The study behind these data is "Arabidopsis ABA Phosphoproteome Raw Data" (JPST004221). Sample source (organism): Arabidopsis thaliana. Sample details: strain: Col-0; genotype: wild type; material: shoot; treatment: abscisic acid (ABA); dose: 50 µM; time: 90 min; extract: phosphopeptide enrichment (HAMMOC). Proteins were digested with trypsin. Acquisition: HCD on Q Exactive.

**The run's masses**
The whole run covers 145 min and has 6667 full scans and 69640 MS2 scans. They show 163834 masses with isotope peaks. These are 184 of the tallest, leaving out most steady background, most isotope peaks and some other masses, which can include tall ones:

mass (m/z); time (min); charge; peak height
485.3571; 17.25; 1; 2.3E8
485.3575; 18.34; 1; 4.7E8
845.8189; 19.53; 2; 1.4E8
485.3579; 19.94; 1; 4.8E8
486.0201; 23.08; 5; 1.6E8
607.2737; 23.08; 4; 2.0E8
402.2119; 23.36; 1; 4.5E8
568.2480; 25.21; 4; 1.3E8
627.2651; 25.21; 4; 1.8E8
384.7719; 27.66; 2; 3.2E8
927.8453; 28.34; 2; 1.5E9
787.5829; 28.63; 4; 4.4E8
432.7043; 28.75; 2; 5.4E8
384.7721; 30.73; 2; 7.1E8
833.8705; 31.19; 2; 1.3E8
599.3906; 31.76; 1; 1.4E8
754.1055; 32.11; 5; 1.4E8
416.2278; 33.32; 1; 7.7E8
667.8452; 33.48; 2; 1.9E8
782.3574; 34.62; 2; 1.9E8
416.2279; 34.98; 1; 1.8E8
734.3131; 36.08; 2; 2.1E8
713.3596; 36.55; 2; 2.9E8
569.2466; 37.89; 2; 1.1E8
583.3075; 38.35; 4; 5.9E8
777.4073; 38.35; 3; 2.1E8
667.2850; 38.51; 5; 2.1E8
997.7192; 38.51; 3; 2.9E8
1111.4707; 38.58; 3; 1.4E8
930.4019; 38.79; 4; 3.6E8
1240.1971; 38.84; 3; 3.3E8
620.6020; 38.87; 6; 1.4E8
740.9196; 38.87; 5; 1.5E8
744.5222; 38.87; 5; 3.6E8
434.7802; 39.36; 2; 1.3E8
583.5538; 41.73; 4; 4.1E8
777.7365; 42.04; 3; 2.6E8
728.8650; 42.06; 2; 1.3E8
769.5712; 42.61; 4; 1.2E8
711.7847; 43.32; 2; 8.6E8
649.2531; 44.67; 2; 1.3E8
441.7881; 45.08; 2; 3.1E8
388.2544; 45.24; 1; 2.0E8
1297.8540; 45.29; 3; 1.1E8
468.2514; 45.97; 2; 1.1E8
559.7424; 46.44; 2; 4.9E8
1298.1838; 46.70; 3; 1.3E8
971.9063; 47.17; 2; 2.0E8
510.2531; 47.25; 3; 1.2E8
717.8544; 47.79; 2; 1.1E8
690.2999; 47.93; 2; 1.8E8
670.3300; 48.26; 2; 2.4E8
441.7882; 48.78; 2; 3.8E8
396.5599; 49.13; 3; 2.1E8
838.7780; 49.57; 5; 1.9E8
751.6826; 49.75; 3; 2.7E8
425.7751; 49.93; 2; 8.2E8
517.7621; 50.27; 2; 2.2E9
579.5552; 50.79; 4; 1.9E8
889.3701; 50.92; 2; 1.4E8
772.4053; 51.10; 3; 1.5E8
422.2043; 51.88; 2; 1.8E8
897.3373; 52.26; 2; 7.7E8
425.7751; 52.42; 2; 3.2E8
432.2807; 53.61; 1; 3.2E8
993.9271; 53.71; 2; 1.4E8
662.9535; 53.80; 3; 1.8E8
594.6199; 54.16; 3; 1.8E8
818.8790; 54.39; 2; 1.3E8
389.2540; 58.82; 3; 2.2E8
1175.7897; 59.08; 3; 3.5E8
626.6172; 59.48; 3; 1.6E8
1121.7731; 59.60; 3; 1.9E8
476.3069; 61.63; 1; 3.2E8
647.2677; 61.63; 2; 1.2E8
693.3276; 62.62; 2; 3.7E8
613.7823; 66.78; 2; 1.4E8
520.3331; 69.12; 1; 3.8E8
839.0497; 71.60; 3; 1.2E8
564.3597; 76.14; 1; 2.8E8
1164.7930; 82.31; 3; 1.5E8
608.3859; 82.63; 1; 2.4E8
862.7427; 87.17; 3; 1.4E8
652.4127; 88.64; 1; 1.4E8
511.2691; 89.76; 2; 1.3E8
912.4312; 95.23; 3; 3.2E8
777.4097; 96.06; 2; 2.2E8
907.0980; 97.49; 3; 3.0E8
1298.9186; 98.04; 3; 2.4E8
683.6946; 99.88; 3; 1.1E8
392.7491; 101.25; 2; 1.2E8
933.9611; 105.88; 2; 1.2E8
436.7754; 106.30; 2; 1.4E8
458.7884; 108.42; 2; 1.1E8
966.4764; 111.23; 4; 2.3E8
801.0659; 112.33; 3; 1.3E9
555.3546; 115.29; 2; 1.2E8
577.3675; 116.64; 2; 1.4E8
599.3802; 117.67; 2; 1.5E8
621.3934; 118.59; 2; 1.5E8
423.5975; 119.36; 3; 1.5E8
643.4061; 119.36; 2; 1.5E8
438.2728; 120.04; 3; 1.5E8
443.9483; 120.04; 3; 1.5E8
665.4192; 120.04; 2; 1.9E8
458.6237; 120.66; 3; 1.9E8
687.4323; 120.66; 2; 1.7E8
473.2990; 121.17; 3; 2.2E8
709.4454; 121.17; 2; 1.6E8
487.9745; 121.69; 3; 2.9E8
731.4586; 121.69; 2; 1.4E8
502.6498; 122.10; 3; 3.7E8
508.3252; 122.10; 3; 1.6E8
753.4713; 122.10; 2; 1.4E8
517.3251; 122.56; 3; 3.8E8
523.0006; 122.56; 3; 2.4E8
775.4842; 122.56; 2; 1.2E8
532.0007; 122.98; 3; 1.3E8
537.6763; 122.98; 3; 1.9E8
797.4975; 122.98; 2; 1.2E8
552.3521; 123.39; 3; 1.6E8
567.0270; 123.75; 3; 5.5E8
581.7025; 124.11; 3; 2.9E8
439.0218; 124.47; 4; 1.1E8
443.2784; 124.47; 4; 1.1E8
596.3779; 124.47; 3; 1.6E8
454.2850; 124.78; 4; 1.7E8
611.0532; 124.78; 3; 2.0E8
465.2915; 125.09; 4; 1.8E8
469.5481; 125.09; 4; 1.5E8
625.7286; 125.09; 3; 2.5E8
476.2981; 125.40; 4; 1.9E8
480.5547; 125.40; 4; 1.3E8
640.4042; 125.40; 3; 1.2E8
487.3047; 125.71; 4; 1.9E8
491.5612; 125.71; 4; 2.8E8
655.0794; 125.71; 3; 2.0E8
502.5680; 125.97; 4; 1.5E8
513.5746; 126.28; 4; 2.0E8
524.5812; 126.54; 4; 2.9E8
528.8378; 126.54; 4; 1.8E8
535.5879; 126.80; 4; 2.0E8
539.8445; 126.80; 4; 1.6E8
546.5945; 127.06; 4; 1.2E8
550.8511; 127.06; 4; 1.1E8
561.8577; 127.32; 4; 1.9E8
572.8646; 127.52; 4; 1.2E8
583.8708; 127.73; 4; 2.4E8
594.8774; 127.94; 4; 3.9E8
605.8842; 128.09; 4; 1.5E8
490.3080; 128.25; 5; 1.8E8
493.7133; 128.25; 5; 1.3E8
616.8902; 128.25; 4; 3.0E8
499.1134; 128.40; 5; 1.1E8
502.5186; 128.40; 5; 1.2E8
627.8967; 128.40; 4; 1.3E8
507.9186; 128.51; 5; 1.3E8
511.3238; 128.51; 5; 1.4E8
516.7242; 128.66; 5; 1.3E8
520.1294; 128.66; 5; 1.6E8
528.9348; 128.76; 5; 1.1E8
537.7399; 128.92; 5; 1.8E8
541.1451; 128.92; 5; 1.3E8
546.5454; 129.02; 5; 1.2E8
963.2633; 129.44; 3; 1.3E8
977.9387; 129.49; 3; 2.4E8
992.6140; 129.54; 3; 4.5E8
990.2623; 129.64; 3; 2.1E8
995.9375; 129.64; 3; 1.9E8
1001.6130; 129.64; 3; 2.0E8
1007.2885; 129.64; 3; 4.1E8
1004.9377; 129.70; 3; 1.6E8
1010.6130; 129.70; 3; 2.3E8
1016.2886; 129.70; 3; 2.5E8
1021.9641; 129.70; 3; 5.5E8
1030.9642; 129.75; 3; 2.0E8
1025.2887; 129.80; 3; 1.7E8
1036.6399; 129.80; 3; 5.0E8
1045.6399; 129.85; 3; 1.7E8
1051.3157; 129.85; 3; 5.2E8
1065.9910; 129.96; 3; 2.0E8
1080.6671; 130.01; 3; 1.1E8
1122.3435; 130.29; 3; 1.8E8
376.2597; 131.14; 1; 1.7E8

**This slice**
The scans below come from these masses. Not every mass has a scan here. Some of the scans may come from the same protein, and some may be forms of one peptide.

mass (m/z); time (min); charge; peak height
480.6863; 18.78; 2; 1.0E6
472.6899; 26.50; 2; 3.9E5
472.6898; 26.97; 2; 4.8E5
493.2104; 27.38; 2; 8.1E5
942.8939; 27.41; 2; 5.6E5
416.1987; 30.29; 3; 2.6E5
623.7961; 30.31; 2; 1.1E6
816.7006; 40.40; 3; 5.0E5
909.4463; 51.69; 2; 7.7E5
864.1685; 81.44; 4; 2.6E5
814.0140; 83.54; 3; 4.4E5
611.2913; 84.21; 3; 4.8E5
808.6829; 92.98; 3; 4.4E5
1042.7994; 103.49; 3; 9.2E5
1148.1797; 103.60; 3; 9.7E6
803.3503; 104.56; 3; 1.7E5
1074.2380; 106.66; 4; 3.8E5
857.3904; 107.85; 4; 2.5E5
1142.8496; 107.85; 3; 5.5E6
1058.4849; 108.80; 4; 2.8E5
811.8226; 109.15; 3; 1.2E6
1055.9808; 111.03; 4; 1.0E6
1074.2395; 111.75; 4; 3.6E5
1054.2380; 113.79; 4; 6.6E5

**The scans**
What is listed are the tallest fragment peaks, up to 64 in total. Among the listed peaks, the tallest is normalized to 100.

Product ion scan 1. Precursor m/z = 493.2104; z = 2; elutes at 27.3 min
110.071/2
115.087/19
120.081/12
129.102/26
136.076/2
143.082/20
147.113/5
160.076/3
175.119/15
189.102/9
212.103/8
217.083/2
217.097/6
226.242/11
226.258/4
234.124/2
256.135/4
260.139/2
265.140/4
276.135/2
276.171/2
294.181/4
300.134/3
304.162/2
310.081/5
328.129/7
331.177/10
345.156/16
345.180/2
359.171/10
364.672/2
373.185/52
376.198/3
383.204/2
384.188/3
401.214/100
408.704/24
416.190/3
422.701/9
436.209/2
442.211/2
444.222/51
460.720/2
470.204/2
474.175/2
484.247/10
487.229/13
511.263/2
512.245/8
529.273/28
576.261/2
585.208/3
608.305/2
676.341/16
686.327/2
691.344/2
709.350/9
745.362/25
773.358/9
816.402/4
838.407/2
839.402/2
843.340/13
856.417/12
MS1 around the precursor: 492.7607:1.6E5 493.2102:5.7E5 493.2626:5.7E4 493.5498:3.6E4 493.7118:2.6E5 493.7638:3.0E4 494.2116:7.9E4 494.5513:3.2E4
Peptide: AAS[+79.9663]FQPER
Match probability: 99%
Annotated peaks: a2 115.087; imm F 120.081; b2 143.082; y1 175.119; b3-H3PO4 212.103; y4-H2O++ 256.135; y4++ 265.140; int FQ 276.135; y2 304.162; b3 310.081; b4-H3PO4 359.171; y6-H3PO4++ 373.185; y3-H2O 383.204; y3-NH3 384.188; y3 401.214; y7-H3PO4++ 408.704; precursor-H3PO4++ 444.222; b5-H3PO4 487.229; y4-H2O 511.263; y4-NH3 512.245; y4 529.273; b5 585.208; y5 676.341; y6-H3PO4 745.362; y7-H3PO4 816.402; y6 843.340

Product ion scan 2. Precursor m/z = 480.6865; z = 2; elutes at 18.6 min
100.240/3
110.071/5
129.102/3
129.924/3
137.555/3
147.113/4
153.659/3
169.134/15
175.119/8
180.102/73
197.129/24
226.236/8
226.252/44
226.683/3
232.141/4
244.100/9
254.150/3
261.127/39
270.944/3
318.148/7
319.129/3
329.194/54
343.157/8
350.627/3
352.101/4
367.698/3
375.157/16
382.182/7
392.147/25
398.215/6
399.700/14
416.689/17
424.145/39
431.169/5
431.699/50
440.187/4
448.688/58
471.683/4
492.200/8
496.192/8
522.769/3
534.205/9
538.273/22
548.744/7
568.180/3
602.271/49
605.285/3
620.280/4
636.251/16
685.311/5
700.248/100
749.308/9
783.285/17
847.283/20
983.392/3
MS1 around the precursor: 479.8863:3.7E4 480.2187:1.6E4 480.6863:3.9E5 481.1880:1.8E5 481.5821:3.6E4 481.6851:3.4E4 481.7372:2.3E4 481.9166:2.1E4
Peptide: LM[+15.9949]GM[+15.9949]S[+79.9663]PGR
Match probability: 99%
Annotated peaks: y1 175.119; b2-CH4SO 197.129; y2 232.141; b3-CH4SO 254.150; b2 261.127; b3 318.148; y3 329.194; y6++ 350.627; int M[+15.9949]GM[+15.9949] 352.101; y7-H3PO4++ 375.157; y7-CH4SO++ 392.147; y4-H3PO4 398.215; y7++ 424.145; precursor-H3PO4++ 431.699; precursor-CH4SO++ 448.688; precursor-H2O++ 471.683; y4 496.192; b5-H3PO4 534.205; b5-CH4SO 568.180; y6-H3PO4 602.271; y6-CH4SO 636.251; y6 700.248; y7-H3PO4 749.308; y7-CH4SO 783.285; y7 847.283

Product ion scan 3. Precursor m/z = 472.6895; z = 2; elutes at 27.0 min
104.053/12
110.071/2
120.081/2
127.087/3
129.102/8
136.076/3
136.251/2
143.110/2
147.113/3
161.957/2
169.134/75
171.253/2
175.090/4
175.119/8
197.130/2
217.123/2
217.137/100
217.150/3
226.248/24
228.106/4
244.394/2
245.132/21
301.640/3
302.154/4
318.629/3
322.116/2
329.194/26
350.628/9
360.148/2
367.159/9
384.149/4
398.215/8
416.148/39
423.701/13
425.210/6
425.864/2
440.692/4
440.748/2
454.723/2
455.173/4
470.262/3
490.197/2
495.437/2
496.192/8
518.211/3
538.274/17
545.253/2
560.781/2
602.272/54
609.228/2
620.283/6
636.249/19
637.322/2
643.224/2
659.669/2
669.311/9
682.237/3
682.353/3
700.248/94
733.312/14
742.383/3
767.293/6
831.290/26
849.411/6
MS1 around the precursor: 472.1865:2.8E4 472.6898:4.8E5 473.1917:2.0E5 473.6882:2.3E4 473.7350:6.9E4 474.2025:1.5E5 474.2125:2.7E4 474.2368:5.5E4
Relative to scan 2, the neutral mass is about 15.99 Da lighter. Shared peaks include that scan's y1, y3, y4, y6 and y6++. Moved by the same mass, divided by the ion's charge: scan 2's b2 to 245.132, b3 to 302.154, y7 to 831.290, y7++ to 416.148.
Peptide: LMGM[+15.9949]S[+79.9663]PGR
Match probability: 99%
Annotated peaks: imm M 104.053; y1 175.119; a2 217.137; b2 245.132; y6-H3PO4++ 301.640; b3 302.154; y6-CH4SO++ 318.629; y5++ 322.116; y3 329.194; y6++ 350.628; y7-H3PO4++ 367.159; y7-CH4SO++ 384.149; y4-H3PO4 398.215; y7++ 416.148; precursor-H3PO4++ 423.701; precursor-CH4SO++ 440.692; y4 496.192; b5-H3PO4 518.211; y5-H3PO4 545.253; y6-H3PO4 602.272; y6-CH4SO 636.249; y5 643.224; y6-H2O 682.237; y6 700.248; y7-H3PO4 733.312; y7-CH4SO 767.293; y7 831.290

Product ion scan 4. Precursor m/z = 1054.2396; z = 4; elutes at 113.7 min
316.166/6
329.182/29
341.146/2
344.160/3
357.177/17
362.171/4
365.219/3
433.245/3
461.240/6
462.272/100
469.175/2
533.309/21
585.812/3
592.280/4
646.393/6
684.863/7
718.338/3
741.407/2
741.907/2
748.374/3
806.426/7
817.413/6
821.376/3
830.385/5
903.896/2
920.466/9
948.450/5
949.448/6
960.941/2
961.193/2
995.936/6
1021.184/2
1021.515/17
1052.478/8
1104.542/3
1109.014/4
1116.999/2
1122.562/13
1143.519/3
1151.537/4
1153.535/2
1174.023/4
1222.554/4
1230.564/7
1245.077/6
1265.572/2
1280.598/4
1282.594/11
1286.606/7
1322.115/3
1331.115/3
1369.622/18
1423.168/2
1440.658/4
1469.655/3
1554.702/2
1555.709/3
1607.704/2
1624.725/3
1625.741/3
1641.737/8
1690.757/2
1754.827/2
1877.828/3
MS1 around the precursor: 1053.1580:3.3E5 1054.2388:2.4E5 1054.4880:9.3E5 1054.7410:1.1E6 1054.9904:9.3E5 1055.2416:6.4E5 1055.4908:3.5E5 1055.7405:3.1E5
Peptide: GADIPTYVMGVNEQDYGHDVANIISNASC[+57.0215]TTNC[+57.0215]LAPFAK
Match probability: 99%
Annotated peaks: int APF 316.166; a4 329.182; int PTY-H2O 344.160; b4 357.177; int PTY 362.171; y3 365.219; int PTYV 461.240; y4 462.272; y5 533.309; int PTYVM 592.280; y6 646.393; b7 718.338; y7 806.426; b8 817.413; y15++ 821.376; y8 920.466; b9 948.450; y9 1021.515; b11 1104.542; b21++ 1116.999; y10 1122.562; b22++ 1174.023; b23++ 1230.564; y11-NH3 1265.572; y11 1282.594; y35+++ 1286.606; b25-NH3++ 1322.115; y12 1369.622; b27++ 1423.168; y13 1440.658; y14 1554.702; y28++ 1555.709; y15-NH3 1624.725; y15-NH3 13C 1625.741; y15 1641.737; y31-NH3++ 1690.757; y16 1754.827

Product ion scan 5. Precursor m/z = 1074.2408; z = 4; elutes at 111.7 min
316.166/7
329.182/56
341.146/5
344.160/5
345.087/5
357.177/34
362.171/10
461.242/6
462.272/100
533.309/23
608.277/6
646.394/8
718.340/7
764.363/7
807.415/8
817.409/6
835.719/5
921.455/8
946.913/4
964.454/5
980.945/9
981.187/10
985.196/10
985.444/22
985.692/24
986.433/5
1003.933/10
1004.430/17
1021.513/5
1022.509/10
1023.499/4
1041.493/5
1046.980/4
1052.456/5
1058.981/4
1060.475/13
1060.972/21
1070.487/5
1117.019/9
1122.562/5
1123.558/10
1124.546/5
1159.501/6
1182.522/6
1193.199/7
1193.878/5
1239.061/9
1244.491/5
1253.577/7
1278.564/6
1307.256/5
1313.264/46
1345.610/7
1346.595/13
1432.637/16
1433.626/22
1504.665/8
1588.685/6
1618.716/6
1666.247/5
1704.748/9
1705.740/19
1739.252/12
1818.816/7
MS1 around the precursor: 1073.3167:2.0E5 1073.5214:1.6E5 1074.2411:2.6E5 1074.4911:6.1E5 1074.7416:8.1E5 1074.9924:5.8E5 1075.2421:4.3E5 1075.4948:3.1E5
Peptide: GADIPTYVMGVNEQDY[+79.9663]GHDVANIISNASC[+57.0215]TTNC[+57.0215]LAPFAK
Match probability: 25%
Other possibilities: GADIPTYVMGVNEQDYGHDVANIISNAS[+79.9663]C[+57.0215]TTNC[+57.0215]LAPFAK (20%); GADIPTYVMGVNEQDYGHDVANIIS[+79.9663]NASC[+57.0215]TTNC[+57.0215]LAPFAK (10%)
Annotated peaks (best match): int APF 316.166; a4 329.182; int PTY-H2O 344.160; b4 357.177; int PTY 362.171; int PTYV 461.242; y4 462.272; y5 533.309; y6 646.394; b7 718.340; b8 817.409; y9 1021.513; y10 1122.562; y31++ 1739.252

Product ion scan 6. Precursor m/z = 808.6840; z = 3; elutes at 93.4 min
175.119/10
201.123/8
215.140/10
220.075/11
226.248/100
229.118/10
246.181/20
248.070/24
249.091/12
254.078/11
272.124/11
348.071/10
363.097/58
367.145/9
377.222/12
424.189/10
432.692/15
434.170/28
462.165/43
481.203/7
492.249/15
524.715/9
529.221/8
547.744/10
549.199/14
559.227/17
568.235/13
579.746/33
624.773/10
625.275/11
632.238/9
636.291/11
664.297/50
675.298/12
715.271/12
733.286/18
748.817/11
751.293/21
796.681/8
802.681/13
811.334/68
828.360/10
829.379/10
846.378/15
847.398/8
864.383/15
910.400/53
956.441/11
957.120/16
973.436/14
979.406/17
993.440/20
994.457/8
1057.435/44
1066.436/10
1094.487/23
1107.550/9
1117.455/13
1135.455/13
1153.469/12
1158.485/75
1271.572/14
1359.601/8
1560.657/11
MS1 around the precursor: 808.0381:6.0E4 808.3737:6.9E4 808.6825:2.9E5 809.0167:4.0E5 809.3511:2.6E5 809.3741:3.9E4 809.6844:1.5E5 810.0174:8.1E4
Peptide: C[+57.0215]SDVSTTIDSSLTM[+15.9949]VM[+15.9949]GDDMVK
Match probability: 99%
Annotated peaks: int SL 201.123; int TI 215.140; a2 220.075; int ID 229.118; y2 246.181; b2 248.070; int TM[+15.9949] 249.091; b3 363.097; y3 377.222; a4 434.170; b4 462.165; y4 492.249; y9++ 529.221; y10-CH4SO++ 547.744; b5 549.199; y10++ 579.746; b6-H2O 632.238; y11++ 636.291; y6 664.297; b7-H2O 733.286; b7 751.293; precursor-H2O+++ 802.681; y7 811.334; b8 864.383; y8 910.400; b9 979.406; y9-CH4SO 993.440; y9 1057.435; b10 1066.436; y10-CH4SO 1094.487; b11-H2O 1135.455; b11 1153.469; y10 1158.485; y11 1271.572; y14 1560.657

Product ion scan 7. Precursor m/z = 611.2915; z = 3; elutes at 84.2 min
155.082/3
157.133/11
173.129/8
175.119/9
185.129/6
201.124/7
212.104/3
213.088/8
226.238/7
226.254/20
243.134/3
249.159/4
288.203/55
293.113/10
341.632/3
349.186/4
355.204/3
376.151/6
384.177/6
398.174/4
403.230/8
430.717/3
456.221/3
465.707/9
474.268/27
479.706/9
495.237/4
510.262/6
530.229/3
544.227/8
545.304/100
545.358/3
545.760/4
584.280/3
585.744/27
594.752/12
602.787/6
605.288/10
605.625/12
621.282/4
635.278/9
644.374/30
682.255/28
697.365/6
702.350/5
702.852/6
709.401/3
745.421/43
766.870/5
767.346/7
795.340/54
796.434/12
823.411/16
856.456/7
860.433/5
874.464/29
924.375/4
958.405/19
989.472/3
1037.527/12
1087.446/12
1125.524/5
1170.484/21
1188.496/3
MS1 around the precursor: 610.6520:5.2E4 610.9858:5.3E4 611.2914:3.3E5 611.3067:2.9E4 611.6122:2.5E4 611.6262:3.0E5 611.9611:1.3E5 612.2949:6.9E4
Peptide: TRS[+79.9663]EQLYETVAADIR
Match probability: 70%
Other possibilities: T[+79.9663]RSEQLYETVAADIR (30%)
Annotated peaks (best match): int TV-CO 173.129; y1 175.119; int TV 201.124; y2 288.203; int YE 293.113; b5++ 341.632; b6-H3PO4++ 349.186; b6++ 398.174; y3 403.230; b7-H3PO4++ 430.717; b4-H3PO4 456.221; y4 474.268; b7++ 479.706; b8-H3PO4++ 495.237; y9-H2O++ 510.262; b8++ 544.227; y5 545.304; b9-H3PO4++ 545.760; b5-H3PO4 584.280; b9-H2O++ 585.744; b9++ 594.752; precursor-H2O+++ 605.288; precursor-H2O+++ 13C 605.625; b10-H2O++ 635.278; y6 644.374; b5 682.255; b6-H3PO4 697.365; y7 745.421; a6 767.346; b6 795.340; y8-H2O 856.456; b7-H3PO4 860.433; y8 874.464; b7 958.405; b8-H3PO4 989.472; y9 1037.527; b8 1087.446; b9-H2O 1170.484; b9 1188.496

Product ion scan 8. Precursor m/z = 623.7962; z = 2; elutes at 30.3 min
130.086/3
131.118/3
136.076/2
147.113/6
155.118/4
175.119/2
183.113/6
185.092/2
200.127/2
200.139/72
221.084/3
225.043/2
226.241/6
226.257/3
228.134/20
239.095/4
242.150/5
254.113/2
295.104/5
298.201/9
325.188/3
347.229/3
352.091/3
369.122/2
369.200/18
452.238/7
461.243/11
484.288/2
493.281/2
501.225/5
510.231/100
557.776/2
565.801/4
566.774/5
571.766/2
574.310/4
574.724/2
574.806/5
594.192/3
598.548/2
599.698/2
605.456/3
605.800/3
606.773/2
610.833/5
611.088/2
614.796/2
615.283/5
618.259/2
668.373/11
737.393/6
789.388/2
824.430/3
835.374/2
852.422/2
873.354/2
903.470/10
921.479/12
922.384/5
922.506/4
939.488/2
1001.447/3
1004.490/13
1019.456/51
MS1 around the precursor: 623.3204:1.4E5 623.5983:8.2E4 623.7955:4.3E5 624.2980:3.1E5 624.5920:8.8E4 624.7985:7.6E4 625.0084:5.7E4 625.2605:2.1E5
Peptide: NLPSS[+79.9663]PSHSIK
Match probability: 98%
Annotated peaks: y1-NH3 130.086; y1 147.113; int PS 185.092; a2 200.139; b2 228.134; b3 325.188; y3 347.229; int PSS[+79.9663] 352.091; y7-H3PO4++ 369.200; y9-H3PO4++ 461.243; y4 484.288; y9-H2O++ 501.225; y9++ 510.231; y10++ 566.774; precursor-H3PO4++ 574.806; precursor-H2O++ 614.796; precursor-NH3++ 615.283; y6 668.373; y7-H3PO4 737.393; y8-H3PO4 824.430; y7 835.374; y9-H3PO4 921.479; y9-H2O 1001.447; y9 1019.456

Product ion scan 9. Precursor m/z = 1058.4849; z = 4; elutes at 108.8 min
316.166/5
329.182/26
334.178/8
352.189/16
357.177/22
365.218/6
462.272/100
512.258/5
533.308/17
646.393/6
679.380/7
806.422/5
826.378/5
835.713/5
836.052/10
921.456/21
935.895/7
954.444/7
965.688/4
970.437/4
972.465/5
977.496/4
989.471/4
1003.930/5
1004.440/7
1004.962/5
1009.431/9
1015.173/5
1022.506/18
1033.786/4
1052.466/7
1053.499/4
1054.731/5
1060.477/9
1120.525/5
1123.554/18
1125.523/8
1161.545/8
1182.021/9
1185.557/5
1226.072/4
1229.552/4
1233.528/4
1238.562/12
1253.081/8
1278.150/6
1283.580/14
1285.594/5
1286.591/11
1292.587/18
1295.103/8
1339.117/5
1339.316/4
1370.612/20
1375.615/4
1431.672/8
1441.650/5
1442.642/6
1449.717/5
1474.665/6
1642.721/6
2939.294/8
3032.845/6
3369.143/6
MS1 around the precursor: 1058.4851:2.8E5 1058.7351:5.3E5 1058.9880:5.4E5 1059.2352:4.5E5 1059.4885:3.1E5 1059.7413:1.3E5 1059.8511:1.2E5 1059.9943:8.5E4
Relative to scan 4, this peptide measures about 16.98 Da heavier. The peaks in common include scan 4's b4, y3, y4, y5, y6 and y7.
Peptide: GADIPTYVM[+15.9949]GVNEQDYGHDVANIISNASC[+57.0215]TTN[+0.9840]C[+57.0215]LAPFAK
Match probability: 90%
Annotated peaks: int APF 316.166; a4 329.182; b4 357.177; y3 365.218; y4 462.272; y5 533.308; y6 646.393; y7 806.422; y8 921.456; y9 1022.506; b11 1120.525; y10 1123.554; y21-H2O++ 1125.523; b22++ 1182.021; b23-H2O++ 1229.552; b23++ 1238.562; y11 1283.580; b24-NH3++ 1286.591; b24++ 1295.103; y12 1370.612; y13 1441.650; y13 13C 1442.642; b28++ 1474.665; y15 1642.721

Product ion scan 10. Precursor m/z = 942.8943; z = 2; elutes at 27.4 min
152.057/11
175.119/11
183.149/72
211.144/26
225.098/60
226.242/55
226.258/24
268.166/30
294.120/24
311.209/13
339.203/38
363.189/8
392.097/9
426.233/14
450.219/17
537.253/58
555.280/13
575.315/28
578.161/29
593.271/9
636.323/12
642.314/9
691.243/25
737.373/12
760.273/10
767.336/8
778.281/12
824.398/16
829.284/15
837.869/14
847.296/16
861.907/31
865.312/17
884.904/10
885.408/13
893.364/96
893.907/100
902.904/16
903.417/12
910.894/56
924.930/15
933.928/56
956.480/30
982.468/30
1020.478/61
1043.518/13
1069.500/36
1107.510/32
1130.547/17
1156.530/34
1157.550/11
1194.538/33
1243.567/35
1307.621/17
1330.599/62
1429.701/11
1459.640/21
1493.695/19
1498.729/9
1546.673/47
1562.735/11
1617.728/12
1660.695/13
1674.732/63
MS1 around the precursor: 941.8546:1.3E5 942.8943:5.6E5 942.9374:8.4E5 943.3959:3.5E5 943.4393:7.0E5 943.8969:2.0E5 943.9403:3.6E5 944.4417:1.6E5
Peptide: SHS[+79.9663]GELSSPGSGM[+15.9949]PTTTR
Match probability: 90%
Annotated peaks: y1 175.119; b2 225.098; b3-H3PO4 294.120; b3 392.097; y5 575.315; b5 578.161; b6-H3PO4 593.271; b6 691.243; b7-H2O 760.273; b8-H3PO4 767.336; b7 778.281; b8-H2O 847.296; b8 865.312; precursor-H3PO4++ 893.907; precursor-CH4SO++ 910.894; y10-CH4SO 956.480; y10 1020.478; y11-CH4SO 1043.518; y11 1107.510; y12-CH4SO 1130.547; y12 1194.538; y13 1307.621; y15-CH4SO 1429.701; y15 1493.695; y16-H3PO4 1562.735; y16 1660.695

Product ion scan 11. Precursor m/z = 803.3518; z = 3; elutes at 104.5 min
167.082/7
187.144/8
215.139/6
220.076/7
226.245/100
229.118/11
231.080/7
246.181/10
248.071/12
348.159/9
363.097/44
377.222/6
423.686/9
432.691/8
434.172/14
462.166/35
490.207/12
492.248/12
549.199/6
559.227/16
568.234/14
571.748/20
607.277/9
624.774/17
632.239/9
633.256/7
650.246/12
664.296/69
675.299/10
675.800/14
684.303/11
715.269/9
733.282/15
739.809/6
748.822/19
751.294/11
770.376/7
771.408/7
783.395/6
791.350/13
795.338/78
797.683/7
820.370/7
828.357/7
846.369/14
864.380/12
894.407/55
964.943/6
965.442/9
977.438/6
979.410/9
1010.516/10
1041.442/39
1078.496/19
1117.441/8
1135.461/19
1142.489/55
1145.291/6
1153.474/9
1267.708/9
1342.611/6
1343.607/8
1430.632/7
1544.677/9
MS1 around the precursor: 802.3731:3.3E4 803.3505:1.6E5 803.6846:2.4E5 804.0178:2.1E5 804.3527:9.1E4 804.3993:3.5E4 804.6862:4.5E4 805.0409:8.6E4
Compared with scan 6, the neutral mass is about 16.00 Da lighter. The peaks in common include that scan's b7, b8, b9, b11, y2, y3, y4 and y6. Shifted by that mass, divided by the ion's charge: scan 6's y7 to 795.338, y8 to 894.407, y9 to 1041.442, y10 to 1142.489, y10++ to 571.748.
Peptide: C[+57.0215]SDVSTTIDSSLTM[+15.9949]VMGDDMVK
Match probability: 99%
Annotated peaks: int TI-CO 187.144; int TI 215.139; a2 220.076; int ID 229.118; y2 246.181; b2 248.071; int TM[+15.9949]V 348.159; b3 363.097; y3 377.222; a4 434.172; b4 462.166; y4 492.248; b5 549.199; y10++ 571.748; y5 607.277; b6-H2O 632.239; b6 650.246; y6 664.296; b7-H2O 733.282; b7 751.294; y7 795.338; precursor-NH3+++ 797.683; y15-H2O++ 820.370; b8-H2O 846.369; b8 864.380; y8 894.407; y18-H2O++ 964.943; y18-H2O++ 13C 965.442; y9-CH4SO 977.438; b9 979.410; y9 1041.442; y10-CH4SO 1078.496; b11-H2O 1135.461; y10 1142.489; b11 1153.474; y12 1342.611; y12 13C 1343.607; y14 1544.677

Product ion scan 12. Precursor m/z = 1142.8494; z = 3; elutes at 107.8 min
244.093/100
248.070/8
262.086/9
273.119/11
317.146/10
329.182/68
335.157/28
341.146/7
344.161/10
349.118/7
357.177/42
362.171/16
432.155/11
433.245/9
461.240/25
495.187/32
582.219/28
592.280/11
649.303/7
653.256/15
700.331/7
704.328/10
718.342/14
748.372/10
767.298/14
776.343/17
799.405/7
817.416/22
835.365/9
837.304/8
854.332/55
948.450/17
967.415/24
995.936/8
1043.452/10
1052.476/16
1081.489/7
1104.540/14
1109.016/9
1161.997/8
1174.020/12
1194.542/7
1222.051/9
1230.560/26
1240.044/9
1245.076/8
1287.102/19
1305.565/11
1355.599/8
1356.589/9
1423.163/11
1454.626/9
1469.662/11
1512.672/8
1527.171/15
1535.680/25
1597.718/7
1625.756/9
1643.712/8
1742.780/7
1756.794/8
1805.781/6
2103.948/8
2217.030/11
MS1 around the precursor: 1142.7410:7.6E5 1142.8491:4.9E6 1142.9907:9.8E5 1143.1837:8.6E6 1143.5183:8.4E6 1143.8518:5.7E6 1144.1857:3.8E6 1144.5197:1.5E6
Relative to scan 4, the neutral mass is about 787.40 Da lighter. The peaks in common include scan 4's b4, b7, b8, b9, b11, b22++, b23++ and b27++. Shifted by that mass: that scan's y10 to 335.157 (y3 here), y11 to 495.187 (y4 here), y12 to 582.219 (y5 here), y13 to 653.256 (y6 here), y14 to 767.298 (y7 here).
Peptide: GADIPTYVMGVNEQDYGHDVANIISNASC[+57.0215]TTN
Match probability: 99%
Annotated peaks: b3 244.093; int SC[+57.0215] 248.070; int C[+57.0215]T 262.086; int SNA 273.119; y3-H2O 317.146; a4 329.182; y3 335.157; int PTY-H2O 344.161; int SC[+57.0215]T 349.118; b4 357.177; int PTY 362.171; int PTYV 461.240; y4 495.187; y5 582.219; int PTYVM 592.280; int PTYVMG 649.303; y6 653.256; b7-H2O 700.331; b7 718.342; y7 767.298; b8-H2O 799.405; b8 817.416; y8-NH3 837.304; y8 854.332; b9 948.450; y9 967.415; b20++ 1081.489; b11 1104.540; y21++ 1161.997; b22++ 1174.020; y11 1194.542; b23-NH3++ 1222.051; b23++ 1230.560; y23++ 1240.044; b24++ 1287.102; y24++ 1305.565; b27++ 1423.163; y28-NH3++ 1527.171; y28++ 1535.680

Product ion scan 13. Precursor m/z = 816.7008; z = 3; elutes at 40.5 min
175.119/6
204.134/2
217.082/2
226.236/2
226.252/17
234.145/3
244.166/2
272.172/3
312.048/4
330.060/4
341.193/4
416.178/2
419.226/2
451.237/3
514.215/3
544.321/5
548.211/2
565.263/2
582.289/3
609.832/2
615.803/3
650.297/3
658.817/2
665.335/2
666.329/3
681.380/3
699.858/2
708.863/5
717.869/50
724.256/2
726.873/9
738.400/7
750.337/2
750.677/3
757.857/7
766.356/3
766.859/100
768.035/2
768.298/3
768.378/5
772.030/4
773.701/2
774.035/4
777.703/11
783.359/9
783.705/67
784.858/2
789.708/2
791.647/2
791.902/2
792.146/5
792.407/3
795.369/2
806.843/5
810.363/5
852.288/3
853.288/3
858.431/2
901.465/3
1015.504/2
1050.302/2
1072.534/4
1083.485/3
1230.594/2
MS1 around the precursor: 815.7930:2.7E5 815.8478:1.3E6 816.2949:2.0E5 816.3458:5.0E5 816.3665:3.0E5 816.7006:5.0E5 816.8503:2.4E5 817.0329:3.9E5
Peptide: TSS[+79.9663]RTETLC[+57.0215]TGTGNYGHGNVVR picked at isotope +1
Match probability: 30%
Other possibilities: TS[+79.9663]SRTETLC[+57.0215]TGTGNYGHGNVVR picked at isotope +1 (25%); T[+79.9663]SSRTETLC[+57.0215]TGTGNYGHGNVVR picked at isotope +1 (15%); TSSRT[+79.9663]ETLC[+57.0215]TGTGNYGHGNVVR picked at isotope +1 (10%)
Annotated peaks (best match): y1 175.119; y6++ 341.193; y8++ 451.237; y5 544.321; y12++ 615.803; y13++ 666.329; y6 681.380; y7 738.400; precursor-H3PO4+++ 783.705; precursor-H2O+++ 810.363; b8-H3PO4 858.431; y8 901.465; y9 1015.504; y10 1072.534; y12 1230.594

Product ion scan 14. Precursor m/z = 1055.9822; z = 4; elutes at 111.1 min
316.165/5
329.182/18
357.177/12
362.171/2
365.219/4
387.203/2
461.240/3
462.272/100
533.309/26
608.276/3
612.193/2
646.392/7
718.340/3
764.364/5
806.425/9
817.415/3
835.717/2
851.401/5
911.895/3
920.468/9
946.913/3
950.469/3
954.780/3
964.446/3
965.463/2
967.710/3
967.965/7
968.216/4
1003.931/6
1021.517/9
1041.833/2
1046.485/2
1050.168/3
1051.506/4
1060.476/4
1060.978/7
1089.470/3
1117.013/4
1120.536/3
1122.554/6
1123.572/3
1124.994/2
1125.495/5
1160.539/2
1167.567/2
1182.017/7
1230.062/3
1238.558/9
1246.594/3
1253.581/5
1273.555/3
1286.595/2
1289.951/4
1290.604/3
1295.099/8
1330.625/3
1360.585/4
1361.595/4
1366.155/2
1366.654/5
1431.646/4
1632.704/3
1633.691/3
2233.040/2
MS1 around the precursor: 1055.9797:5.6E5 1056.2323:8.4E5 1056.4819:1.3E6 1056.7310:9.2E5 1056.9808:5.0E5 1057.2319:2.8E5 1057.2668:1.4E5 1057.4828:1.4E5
Compared with scan 4, the neutral mass is about 6.97 Da heavier. The peaks in common include scan 4's y3, y4, y5, y6, y7, y8, y9 and y10.
Peptide: GADIPTYVM[+15.9949]GVNEQDYGHDVANIISNASC[+47.9847]TTNC[+57.0215]LAPFAK
Match probability: 90%
Annotated peaks: int APF 316.165; a4 329.182; b4 357.177; int PTY 362.171; y3 365.219; int APFA 387.203; int PTYV 461.240; y4 462.272; y5 533.309; int PTYVM[+15.9949] 608.276; y6 646.392; b7 718.340; y7 806.425; b8 817.415; y8 920.468; b9 964.446; y9 1021.517; b20++ 1089.470; b11 1120.536; y10 1122.554; b21++ 1124.994; b21++ 13C 1125.495; b22++ 1182.017; b23++ 1238.558; y11 1273.555; b24-NH3++ 1286.595; b24++ 1295.099; y12 1360.585; y12 13C 1361.595; y15 1632.704

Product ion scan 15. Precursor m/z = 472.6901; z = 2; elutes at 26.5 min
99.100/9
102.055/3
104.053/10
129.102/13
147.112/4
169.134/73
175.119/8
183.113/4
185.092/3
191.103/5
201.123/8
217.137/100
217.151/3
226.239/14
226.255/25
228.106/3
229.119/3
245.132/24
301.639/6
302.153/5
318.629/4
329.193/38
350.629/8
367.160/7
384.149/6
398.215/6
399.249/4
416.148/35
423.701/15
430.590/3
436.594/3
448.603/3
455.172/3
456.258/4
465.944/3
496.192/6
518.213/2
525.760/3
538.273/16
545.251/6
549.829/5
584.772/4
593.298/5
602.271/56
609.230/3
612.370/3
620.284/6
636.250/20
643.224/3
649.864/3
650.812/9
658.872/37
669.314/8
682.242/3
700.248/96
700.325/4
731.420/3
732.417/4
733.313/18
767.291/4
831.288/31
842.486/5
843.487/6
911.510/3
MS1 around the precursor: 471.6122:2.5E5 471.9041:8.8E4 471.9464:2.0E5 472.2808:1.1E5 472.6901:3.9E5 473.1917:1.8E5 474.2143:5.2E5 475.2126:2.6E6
Same precursor as scan 3 and at about the same time. Recurring here: scan 3's y1, y3, y4, y5, y6, y6++, y7 and y7++.
Peptide: LMGM[+15.9949]S[+79.9663]PGR
Match probability: 99%
Annotated peaks: imm M 104.053; y1 175.119; a2 217.137; b2 245.132; y6-H3PO4++ 301.639; b3 302.153; y6-CH4SO++ 318.629; y3 329.193; y6++ 350.629; y7-H3PO4++ 367.160; y7-CH4SO++ 384.149; y4-H3PO4 398.215; y7++ 416.148; precursor-H3PO4++ 423.701; y4 496.192; b5-H3PO4 518.213; y5-H3PO4 545.251; y6-H3PO4 602.271; y6-CH4SO 636.250; y5 643.224; y6-H2O 682.242; y6 700.248; y7-H3PO4 733.313; y7-CH4SO 767.291; y7 831.288

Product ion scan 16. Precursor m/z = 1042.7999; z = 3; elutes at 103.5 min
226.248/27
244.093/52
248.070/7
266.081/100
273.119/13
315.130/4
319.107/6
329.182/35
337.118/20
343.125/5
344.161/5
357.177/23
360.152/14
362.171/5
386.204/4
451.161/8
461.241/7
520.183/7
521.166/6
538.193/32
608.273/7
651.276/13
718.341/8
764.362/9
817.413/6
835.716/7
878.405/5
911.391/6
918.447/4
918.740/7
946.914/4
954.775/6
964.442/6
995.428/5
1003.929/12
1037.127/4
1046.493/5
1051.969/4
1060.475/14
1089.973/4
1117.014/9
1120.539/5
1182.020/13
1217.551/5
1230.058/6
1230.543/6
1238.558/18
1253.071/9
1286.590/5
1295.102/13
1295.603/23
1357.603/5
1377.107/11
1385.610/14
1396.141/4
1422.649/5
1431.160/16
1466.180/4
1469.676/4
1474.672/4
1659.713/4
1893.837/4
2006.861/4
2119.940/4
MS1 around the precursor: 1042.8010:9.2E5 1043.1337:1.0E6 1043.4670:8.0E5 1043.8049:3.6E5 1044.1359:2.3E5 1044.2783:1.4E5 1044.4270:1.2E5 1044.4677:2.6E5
Relative to scan 12, the neutral mass is about 300.15 Da lighter. Recurring here: that scan's b3, b4, b7 and b8. Shifted by that mass, divided by the ion's charge: scan 12's y28++ to 1385.610 (y25++ here).
Peptide: GADIPTYVM[+15.9949]GVNEQDYGHDVANIISNASC[+57.0215]
Match probability: 99%
Annotated peaks: b3 244.093; y2-H2O 248.070; y2 266.081; int SNA 273.119; y3-H2O 319.107; a4 329.182; y3 337.118; int PTY-H2O 344.161; b4 357.177; int SNAS 360.152; int PTY 362.171; int ISNA 386.204; y4 451.161; int PTYV 461.241; y5-H2O 520.183; y5-NH3 521.166; y5 538.193; int PTYVM[+15.9949] 608.273; y6 651.276; b7 718.341; y7 764.362; b8 817.413; y8 878.405; y17++ 946.914; b9 964.442; y18++ 1003.929; precursor-NH3+++ 1037.127; b11 1120.539; b22++ 1182.020; b12-NH3 1217.551; b23++ 1238.558; b24-NH3++ 1286.590; b24++ 1295.102; b24++ 13C 1295.603; y25-NH3++ 1377.107; y25++ 1385.610; b27-NH3++ 1422.649; b27++ 1431.160; b28++ 1474.672; y18 2006.861

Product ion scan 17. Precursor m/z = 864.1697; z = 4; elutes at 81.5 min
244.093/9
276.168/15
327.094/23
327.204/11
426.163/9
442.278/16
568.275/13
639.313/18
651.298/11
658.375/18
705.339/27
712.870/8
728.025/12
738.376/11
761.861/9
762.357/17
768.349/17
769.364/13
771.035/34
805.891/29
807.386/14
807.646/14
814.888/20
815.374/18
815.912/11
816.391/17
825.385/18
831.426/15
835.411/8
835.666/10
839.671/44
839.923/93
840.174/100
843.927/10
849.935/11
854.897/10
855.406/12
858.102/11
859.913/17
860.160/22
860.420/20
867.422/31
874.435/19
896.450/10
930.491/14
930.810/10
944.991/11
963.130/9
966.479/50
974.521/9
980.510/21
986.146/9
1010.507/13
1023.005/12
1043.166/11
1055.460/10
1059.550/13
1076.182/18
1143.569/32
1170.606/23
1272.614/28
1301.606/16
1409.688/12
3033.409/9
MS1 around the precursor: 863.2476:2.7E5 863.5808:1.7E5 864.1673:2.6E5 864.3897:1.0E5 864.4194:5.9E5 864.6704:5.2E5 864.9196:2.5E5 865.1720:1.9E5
Peptide: VQVGNS[+79.9663]GRETQTGKPSPAAVHEYLVEAYETR
Match probability: 55%
Other possibilities: VQVGNSGRET[+79.9663]QTGKPSPAAVHEYLVEAYETR (25%); VQVGNSGRETQT[+79.9663]GKPSPAAVHEYLVEAYETR (15%)
Annotated peaks (best match): y2 276.168; b3 327.204; y4 568.275; y5 639.313; y11++ 705.339; b14-H3PO4++ 712.870; b21+++ 728.025; b14++ 761.861; y6 768.349; b22+++ 771.035; y29++++ 807.386; b23+++ 825.385; precursor-H3PO4++++ 839.671; precursor-H3PO4++++ 13C 839.923; precursor-H3PO4++++ 13C2 840.174; precursor-NH3++++ 859.913; precursor-NH3++++ 13C 860.160; y7 867.422; y15++ 874.435; y17++ 966.479; y8 980.510; y26+++ 986.146; b10-H3PO4 1010.507; b20++ 1023.005; y28+++ 1043.166; y29+++ 1076.182; y9 1143.569; y10 1272.614; y11 1409.688

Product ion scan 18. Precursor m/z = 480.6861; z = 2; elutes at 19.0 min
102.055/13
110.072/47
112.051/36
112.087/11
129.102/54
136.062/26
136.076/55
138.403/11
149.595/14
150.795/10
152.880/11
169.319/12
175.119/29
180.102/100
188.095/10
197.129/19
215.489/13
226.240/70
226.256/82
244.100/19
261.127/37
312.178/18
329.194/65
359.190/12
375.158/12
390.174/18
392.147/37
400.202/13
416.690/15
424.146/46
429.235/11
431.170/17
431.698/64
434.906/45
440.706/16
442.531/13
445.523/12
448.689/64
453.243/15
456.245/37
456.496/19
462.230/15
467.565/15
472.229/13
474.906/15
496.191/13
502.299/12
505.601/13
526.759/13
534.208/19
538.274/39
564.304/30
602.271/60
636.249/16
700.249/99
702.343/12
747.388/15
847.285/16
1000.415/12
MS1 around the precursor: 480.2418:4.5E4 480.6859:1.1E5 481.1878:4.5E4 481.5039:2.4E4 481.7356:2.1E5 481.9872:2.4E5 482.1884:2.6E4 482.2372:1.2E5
The same precursor as scan 2 and at about the same time. The peaks in common include scan 2's b2, y1, y3, y4, y6, y7 and y7++.
Peptide: LM[+15.9949]GM[+15.9949]S[+79.9663]PGR
Match probability: 98%
Annotated peaks: imm R-NH3 112.087; y1 175.119; b2-CH4SO 197.129; b2 261.127; y3 329.194; y7-H3PO4++ 375.158; y7-CH4SO++ 392.147; y7++ 424.146; precursor-H3PO4++ 431.698; precursor-CH4SO++ 448.689; y4 496.191; b5-H3PO4 534.208; y6-H3PO4 602.271; y6-CH4SO 636.249; y6 700.249; y7 847.285

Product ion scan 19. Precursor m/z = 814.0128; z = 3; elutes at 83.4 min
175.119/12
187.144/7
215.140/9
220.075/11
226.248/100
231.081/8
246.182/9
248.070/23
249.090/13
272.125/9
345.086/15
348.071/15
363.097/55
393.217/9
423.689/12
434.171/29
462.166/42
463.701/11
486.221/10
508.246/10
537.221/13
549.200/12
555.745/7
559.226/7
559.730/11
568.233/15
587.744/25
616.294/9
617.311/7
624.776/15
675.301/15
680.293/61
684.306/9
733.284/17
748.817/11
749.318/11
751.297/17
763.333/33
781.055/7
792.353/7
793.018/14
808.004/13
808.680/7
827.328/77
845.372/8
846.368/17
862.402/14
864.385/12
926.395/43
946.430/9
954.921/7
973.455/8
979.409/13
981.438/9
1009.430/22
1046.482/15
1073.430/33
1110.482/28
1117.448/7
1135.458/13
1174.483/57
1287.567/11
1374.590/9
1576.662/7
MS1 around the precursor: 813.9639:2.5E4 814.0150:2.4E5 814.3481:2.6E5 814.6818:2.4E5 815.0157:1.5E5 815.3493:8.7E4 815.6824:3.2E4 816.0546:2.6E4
Peptide: C[+57.0215]SDVSTTIDSSLTMVM[+31.9898]GDDM[+15.9949]VK
Match probability: 30%
Other possibilities: C[+57.0215]SDVSTTIDSSLTM[+15.9949]VM[+31.9898]GDDMVK (30%); C[+57.0215]SDVSTTIDSSLTM[+15.9949]VMGDDM[+31.9898]VK (30%)
Annotated peaks (best match): int TI-CO 187.144; int TI 215.140; a2 220.075; y2 246.182; b2 248.070; b3-H2O 345.086; b3 363.097; y3 393.217; a4 434.171; b4 462.166; y4 508.246; y9++ 537.221; b5 549.200; y10-CH4SO++ 555.745; y10++ 587.744; y6-CH4SO 616.294; y6 680.293; b7-H2O 733.284; b7 751.297; precursor-H2O+++ 808.004; y15++ 845.372; b8-H2O 846.368; b8 864.385; y17++ 946.430; b9 979.409; y18-NH3++ 981.438; y9-CH4SO 1009.430; y9 1073.430; y10-CH4SO 1110.482; b11-H2O 1135.458; y10 1174.483; y11 1287.567; y12 1374.590; y14 1576.662

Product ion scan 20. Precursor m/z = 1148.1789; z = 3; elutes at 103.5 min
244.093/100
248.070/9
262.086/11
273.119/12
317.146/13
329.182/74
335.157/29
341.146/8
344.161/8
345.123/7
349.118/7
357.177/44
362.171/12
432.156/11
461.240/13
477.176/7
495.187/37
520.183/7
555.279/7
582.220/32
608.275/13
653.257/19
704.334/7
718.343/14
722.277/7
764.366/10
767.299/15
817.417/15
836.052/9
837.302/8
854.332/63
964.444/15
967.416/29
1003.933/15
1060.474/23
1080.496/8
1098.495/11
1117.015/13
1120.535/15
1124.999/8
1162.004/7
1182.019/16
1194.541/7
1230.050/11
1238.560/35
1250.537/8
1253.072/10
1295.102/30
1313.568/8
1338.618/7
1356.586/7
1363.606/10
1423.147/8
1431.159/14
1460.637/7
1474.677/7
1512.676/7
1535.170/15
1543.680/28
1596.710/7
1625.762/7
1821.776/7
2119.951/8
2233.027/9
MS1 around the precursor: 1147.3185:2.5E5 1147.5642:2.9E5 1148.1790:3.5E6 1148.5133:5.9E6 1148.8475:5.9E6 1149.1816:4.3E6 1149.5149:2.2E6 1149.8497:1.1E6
Compared with scan 12, the neutral mass is about 15.99 Da heavier. Shared peaks include scan 12's y4, y5, y6, y7, y8, y9, y11 and y21++. Moved by the same mass, divided by the ion's charge: that scan's b9 to 964.444, b11 to 1120.535, b22++ to 1182.019, b23++ to 1238.560, b24++ to 1295.102.
Peptide: GADIPTYVM[+15.9949]GVNEQDYGHDVANIISNASC[+57.0215]TTN
Match probability: 99%
Annotated peaks: b3 244.093; int SC[+57.0215] 248.070; int C[+57.0215]T 262.086; int SNA 273.119; y3-H2O 317.146; a4 329.182; y3 335.157; int PTY-H2O 344.161; int SC[+57.0215]T 349.118; b4 357.177; int PTY 362.171; int PTYV 461.240; y4-H2O 477.176; y4 495.187; b6 555.279; y5 582.220; int PTYVM[+15.9949] 608.275; y6 653.257; b7 718.343; y7 767.299; b8 817.417; y8-NH3 837.302; y8 854.332; b9 964.444; y9 967.416; y10 1080.496; b11 1120.535; b21++ 1124.999; y21++ 1162.004; b22++ 1182.019; y11 1194.541; b23-NH3++ 1230.050; b23++ 1238.560; b24++ 1295.102; y24++ 1313.568; b25++ 1338.618; b27++ 1431.159; b28++ 1474.677; y28-NH3++ 1535.170; y28++ 1543.680; b30-NH3++ 1596.710

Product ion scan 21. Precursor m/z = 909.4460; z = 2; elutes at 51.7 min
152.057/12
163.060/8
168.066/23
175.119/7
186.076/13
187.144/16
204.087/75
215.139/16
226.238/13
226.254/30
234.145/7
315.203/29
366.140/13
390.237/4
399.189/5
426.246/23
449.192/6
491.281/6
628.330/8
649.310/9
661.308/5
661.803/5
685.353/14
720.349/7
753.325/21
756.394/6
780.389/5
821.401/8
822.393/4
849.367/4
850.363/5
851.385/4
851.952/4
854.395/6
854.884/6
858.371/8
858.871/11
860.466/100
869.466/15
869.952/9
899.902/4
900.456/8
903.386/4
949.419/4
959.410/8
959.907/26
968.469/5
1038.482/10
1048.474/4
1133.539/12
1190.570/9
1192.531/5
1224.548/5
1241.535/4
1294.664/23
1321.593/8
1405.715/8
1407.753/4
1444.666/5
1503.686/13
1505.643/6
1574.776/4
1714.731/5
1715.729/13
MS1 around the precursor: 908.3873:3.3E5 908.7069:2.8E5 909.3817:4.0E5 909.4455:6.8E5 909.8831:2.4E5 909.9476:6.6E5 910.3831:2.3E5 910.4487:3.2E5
Peptide: S[+79.9663]RSLPAEQLAGPSEPAK
Match probability: 65%
Other possibilities: SRS[+79.9663]LPAEQLAGPSEPAK (25%)
Annotated peaks (best match): y3 315.203; b4-H3PO4 426.246; y6 628.330; y7 685.353; y8 756.394; precursor-H3PO4++ 860.466; y9 869.466; b8 949.419; b10 1133.539; b11 1190.570; y13 1294.664; b14-H3PO4 1405.715; y14 1407.753; b14 1503.686

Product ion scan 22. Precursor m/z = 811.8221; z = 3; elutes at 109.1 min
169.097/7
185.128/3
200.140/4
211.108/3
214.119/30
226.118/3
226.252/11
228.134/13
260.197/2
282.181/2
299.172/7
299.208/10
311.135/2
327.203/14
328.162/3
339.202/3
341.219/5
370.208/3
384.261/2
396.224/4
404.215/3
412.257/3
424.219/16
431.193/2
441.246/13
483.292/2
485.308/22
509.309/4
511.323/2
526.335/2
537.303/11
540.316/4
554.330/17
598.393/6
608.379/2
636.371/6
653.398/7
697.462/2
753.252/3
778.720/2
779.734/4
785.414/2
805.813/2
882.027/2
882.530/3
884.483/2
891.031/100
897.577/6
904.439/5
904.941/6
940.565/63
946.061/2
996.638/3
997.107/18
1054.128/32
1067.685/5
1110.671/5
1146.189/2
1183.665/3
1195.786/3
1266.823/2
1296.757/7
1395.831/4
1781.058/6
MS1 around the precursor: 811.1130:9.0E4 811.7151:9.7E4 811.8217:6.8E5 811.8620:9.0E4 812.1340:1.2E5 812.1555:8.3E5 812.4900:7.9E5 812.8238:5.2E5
Peptide: AAALNIVPTSTGAAKAVSLVLPQLK
Match probability: 99%
Annotated peaks: int AL 185.128; int AK 200.140; b3 214.119; int PQ 226.118; int LN 228.134; y2 260.197; int ALN 299.172; a4 299.208; b4 327.203; int LPQ 339.202; int LNI 341.219; int AALN 370.208; int ALNI 412.257; b5-NH3 424.219; b5 441.246; y4 485.308; a6 526.335; b6-NH3 537.303; b6 554.330; y5 598.393; b7-NH3 636.371; b7 653.398; y6 697.462; precursor-H2O+++ 805.813; y18-H2O++ 882.027; y18-H2O++ 13C 882.530; y18++ 891.031; y8 897.577; y19++ 940.565; y9 996.638; y20++ 997.107; y21++ 1054.128; y10 1067.685; y22++ 1110.671; y23++ 1146.189; y11 1195.786; y12 1266.823; y18 1781.058

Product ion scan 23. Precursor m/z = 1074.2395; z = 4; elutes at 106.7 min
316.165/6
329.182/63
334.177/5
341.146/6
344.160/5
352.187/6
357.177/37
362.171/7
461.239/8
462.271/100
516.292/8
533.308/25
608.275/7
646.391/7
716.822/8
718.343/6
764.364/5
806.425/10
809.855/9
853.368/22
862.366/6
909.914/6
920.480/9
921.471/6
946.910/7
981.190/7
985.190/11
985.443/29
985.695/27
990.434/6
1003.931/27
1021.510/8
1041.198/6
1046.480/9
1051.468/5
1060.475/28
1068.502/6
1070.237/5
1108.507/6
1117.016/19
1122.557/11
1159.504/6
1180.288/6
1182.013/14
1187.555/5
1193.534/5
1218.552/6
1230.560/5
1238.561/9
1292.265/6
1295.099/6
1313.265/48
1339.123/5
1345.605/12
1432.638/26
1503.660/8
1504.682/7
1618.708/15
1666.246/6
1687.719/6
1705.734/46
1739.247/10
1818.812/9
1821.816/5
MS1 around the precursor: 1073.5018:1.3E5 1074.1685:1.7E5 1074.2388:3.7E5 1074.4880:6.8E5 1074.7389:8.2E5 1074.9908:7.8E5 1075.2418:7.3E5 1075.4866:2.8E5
Relative to scan 4, this peptide measures about 80.00 Da heavier. The peaks in common include scan 4's b7, b23++, y4, y5, y6, y7, y9 and y10. Shifted by that mass, divided by the ion's charge: that scan's y35+++ to 1313.265.
Peptide: GADIPTYVMGVNEQDYGHDVANIISNAS[+79.9663]C[+57.0215]TTNC[+57.0215]LAPFAK
Match probability: 60%
Other possibilities: GADIPTYVMGVNEQDYGHDVANIIS[+79.9663]NASC[+57.0215]TTNC[+57.0215]LAPFAK (20%)
Annotated peaks (best match): int APF 316.165; a4 329.182; int PTY-H2O 344.160; b4 357.177; int PTY 362.171; int PTYV 461.239; y4 462.271; y5 533.308; y6 646.391; b7 718.343; y7 806.425; y9 1021.510; y10 1122.557; b23++ 1230.560; y35+++ 1313.265; b31++ 1687.719; y31++ 1739.247

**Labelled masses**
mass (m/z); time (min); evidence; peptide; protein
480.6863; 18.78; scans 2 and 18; LM[+15.9949]GM[+15.9949]S[+79.9663]PGR; ABCG22
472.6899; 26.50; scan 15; LMGM[+15.9949]S[+79.9663]PGR; ABCG22
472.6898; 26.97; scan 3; LMGM[+15.9949]S[+79.9663]PGR; ABCG22
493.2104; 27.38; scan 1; AAS[+79.9663]FQPER; NADPH:adrenodoxin oxidoreductase, mitochondrial (A0A7G2F2M8)
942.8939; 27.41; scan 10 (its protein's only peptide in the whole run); SHS[+79.9663]GELSSPGSGM[+15.9949]PTTTR; TTL3 (rests on one peptide)
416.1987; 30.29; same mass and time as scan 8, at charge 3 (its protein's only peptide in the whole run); NLPSS[+79.9663]PSHSIK; SAB (rests on one peptide)
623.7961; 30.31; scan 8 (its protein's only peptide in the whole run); NLPSS[+79.9663]PSHSIK; SAB (rests on one peptide)
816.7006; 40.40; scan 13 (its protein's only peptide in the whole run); TSS[+79.9663]RTETLC[+57.0215]TGTGNYGHGNVVR picked at isotope +1 (only a guess); TTL3, if the peptide is right (rests on one peptide)
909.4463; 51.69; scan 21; S[+79.9663]RSLPAEQLAGPSEPAK (site uncertain); NADPH:adrenodoxin oxidoreductase, mitochondrial (A0A7G2F2M8)
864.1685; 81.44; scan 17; VQVGNS[+79.9663]GRETQTGKPSPAAVHEYLVEAYETR (site uncertain); ABCG22
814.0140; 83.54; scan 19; C[+57.0215]SDVSTTIDSSLTMVM[+31.9898]GDDM[+15.9949]VK (site uncertain); GAPB
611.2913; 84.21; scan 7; TRS[+79.9663]EQLYETVAADIR (site uncertain); ABCG22
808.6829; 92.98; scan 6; C[+57.0215]SDVSTTIDSSLTM[+15.9949]VM[+15.9949]GDDMVK; GAPB
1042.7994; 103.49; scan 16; GADIPTYVM[+15.9949]GVNEQDYGHDVANIISNASC[+57.0215]; GAPB
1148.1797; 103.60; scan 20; GADIPTYVM[+15.9949]GVNEQDYGHDVANIISNASC[+57.0215]TTN; GAPB
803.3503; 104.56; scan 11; C[+57.0215]SDVSTTIDSSLTM[+15.9949]VMGDDMVK; GAPB
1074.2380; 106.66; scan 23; GADIPTYVMGVNEQDYGHDVANIISNAS[+79.9663]C[+57.0215]TTNC[+57.0215]LAPFAK (uncertain); GAPB, if the peptide is right
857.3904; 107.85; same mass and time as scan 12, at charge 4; GADIPTYVMGVNEQDYGHDVANIISNASC[+57.0215]TTN; GAPB
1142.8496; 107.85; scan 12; GADIPTYVMGVNEQDYGHDVANIISNASC[+57.0215]TTN; GAPB
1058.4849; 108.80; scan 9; GADIPTYVM[+15.9949]GVNEQDYGHDVANIISNASC[+57.0215]TTN[+0.9840]C[+57.0215]LAPFAK; GAPB
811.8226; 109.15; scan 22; AAALNIVPTSTGAAKAVSLVLPQLK; GAPB
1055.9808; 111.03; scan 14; GADIPTYVM[+15.9949]GVNEQDYGHDVANIISNASC[+47.9847]TTNC[+57.0215]LAPFAK; GAPB
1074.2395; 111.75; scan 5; GADIPTYVMGVNEQDY[+79.9663]GHDVANIISNASC[+57.0215]TTNC[+57.0215]LAPFAK (only a guess); GAPB, if the peptide is right
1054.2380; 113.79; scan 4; GADIPTYVMGVNEQDYGHDVANIISNASC[+57.0215]TTNC[+57.0215]LAPFAK; GAPB

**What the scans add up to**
- Scans 1 and 21: 2 peptides of NADPH:adrenodoxin oxidoreductase, mitochondrial (AT9943_LOCUS17308, A0A7G2F2M8). These scans cover residues 677-693 and 698-705 of its 2089 residues.
- Scans 2, 3, 7, 15, 17 and 18: 3 peptides of ABC transporter G family member 22 (ABCG22, Q93YS4). These scans cover residues 15-29, 62-69 and 432-462 of its 751 residues.
- Scans 4, 6, 9, 11, 12, 14, 16, 19, 20 and 22: 5 peptides of Glyceraldehyde-3-phosphate dehydrogenase GAPB, chloroplastic (GAPB, P25857). These scans cover residues 207-245, 283-307 and 371-392 of its 447 residues. Scans 5 and 23 may belong here too.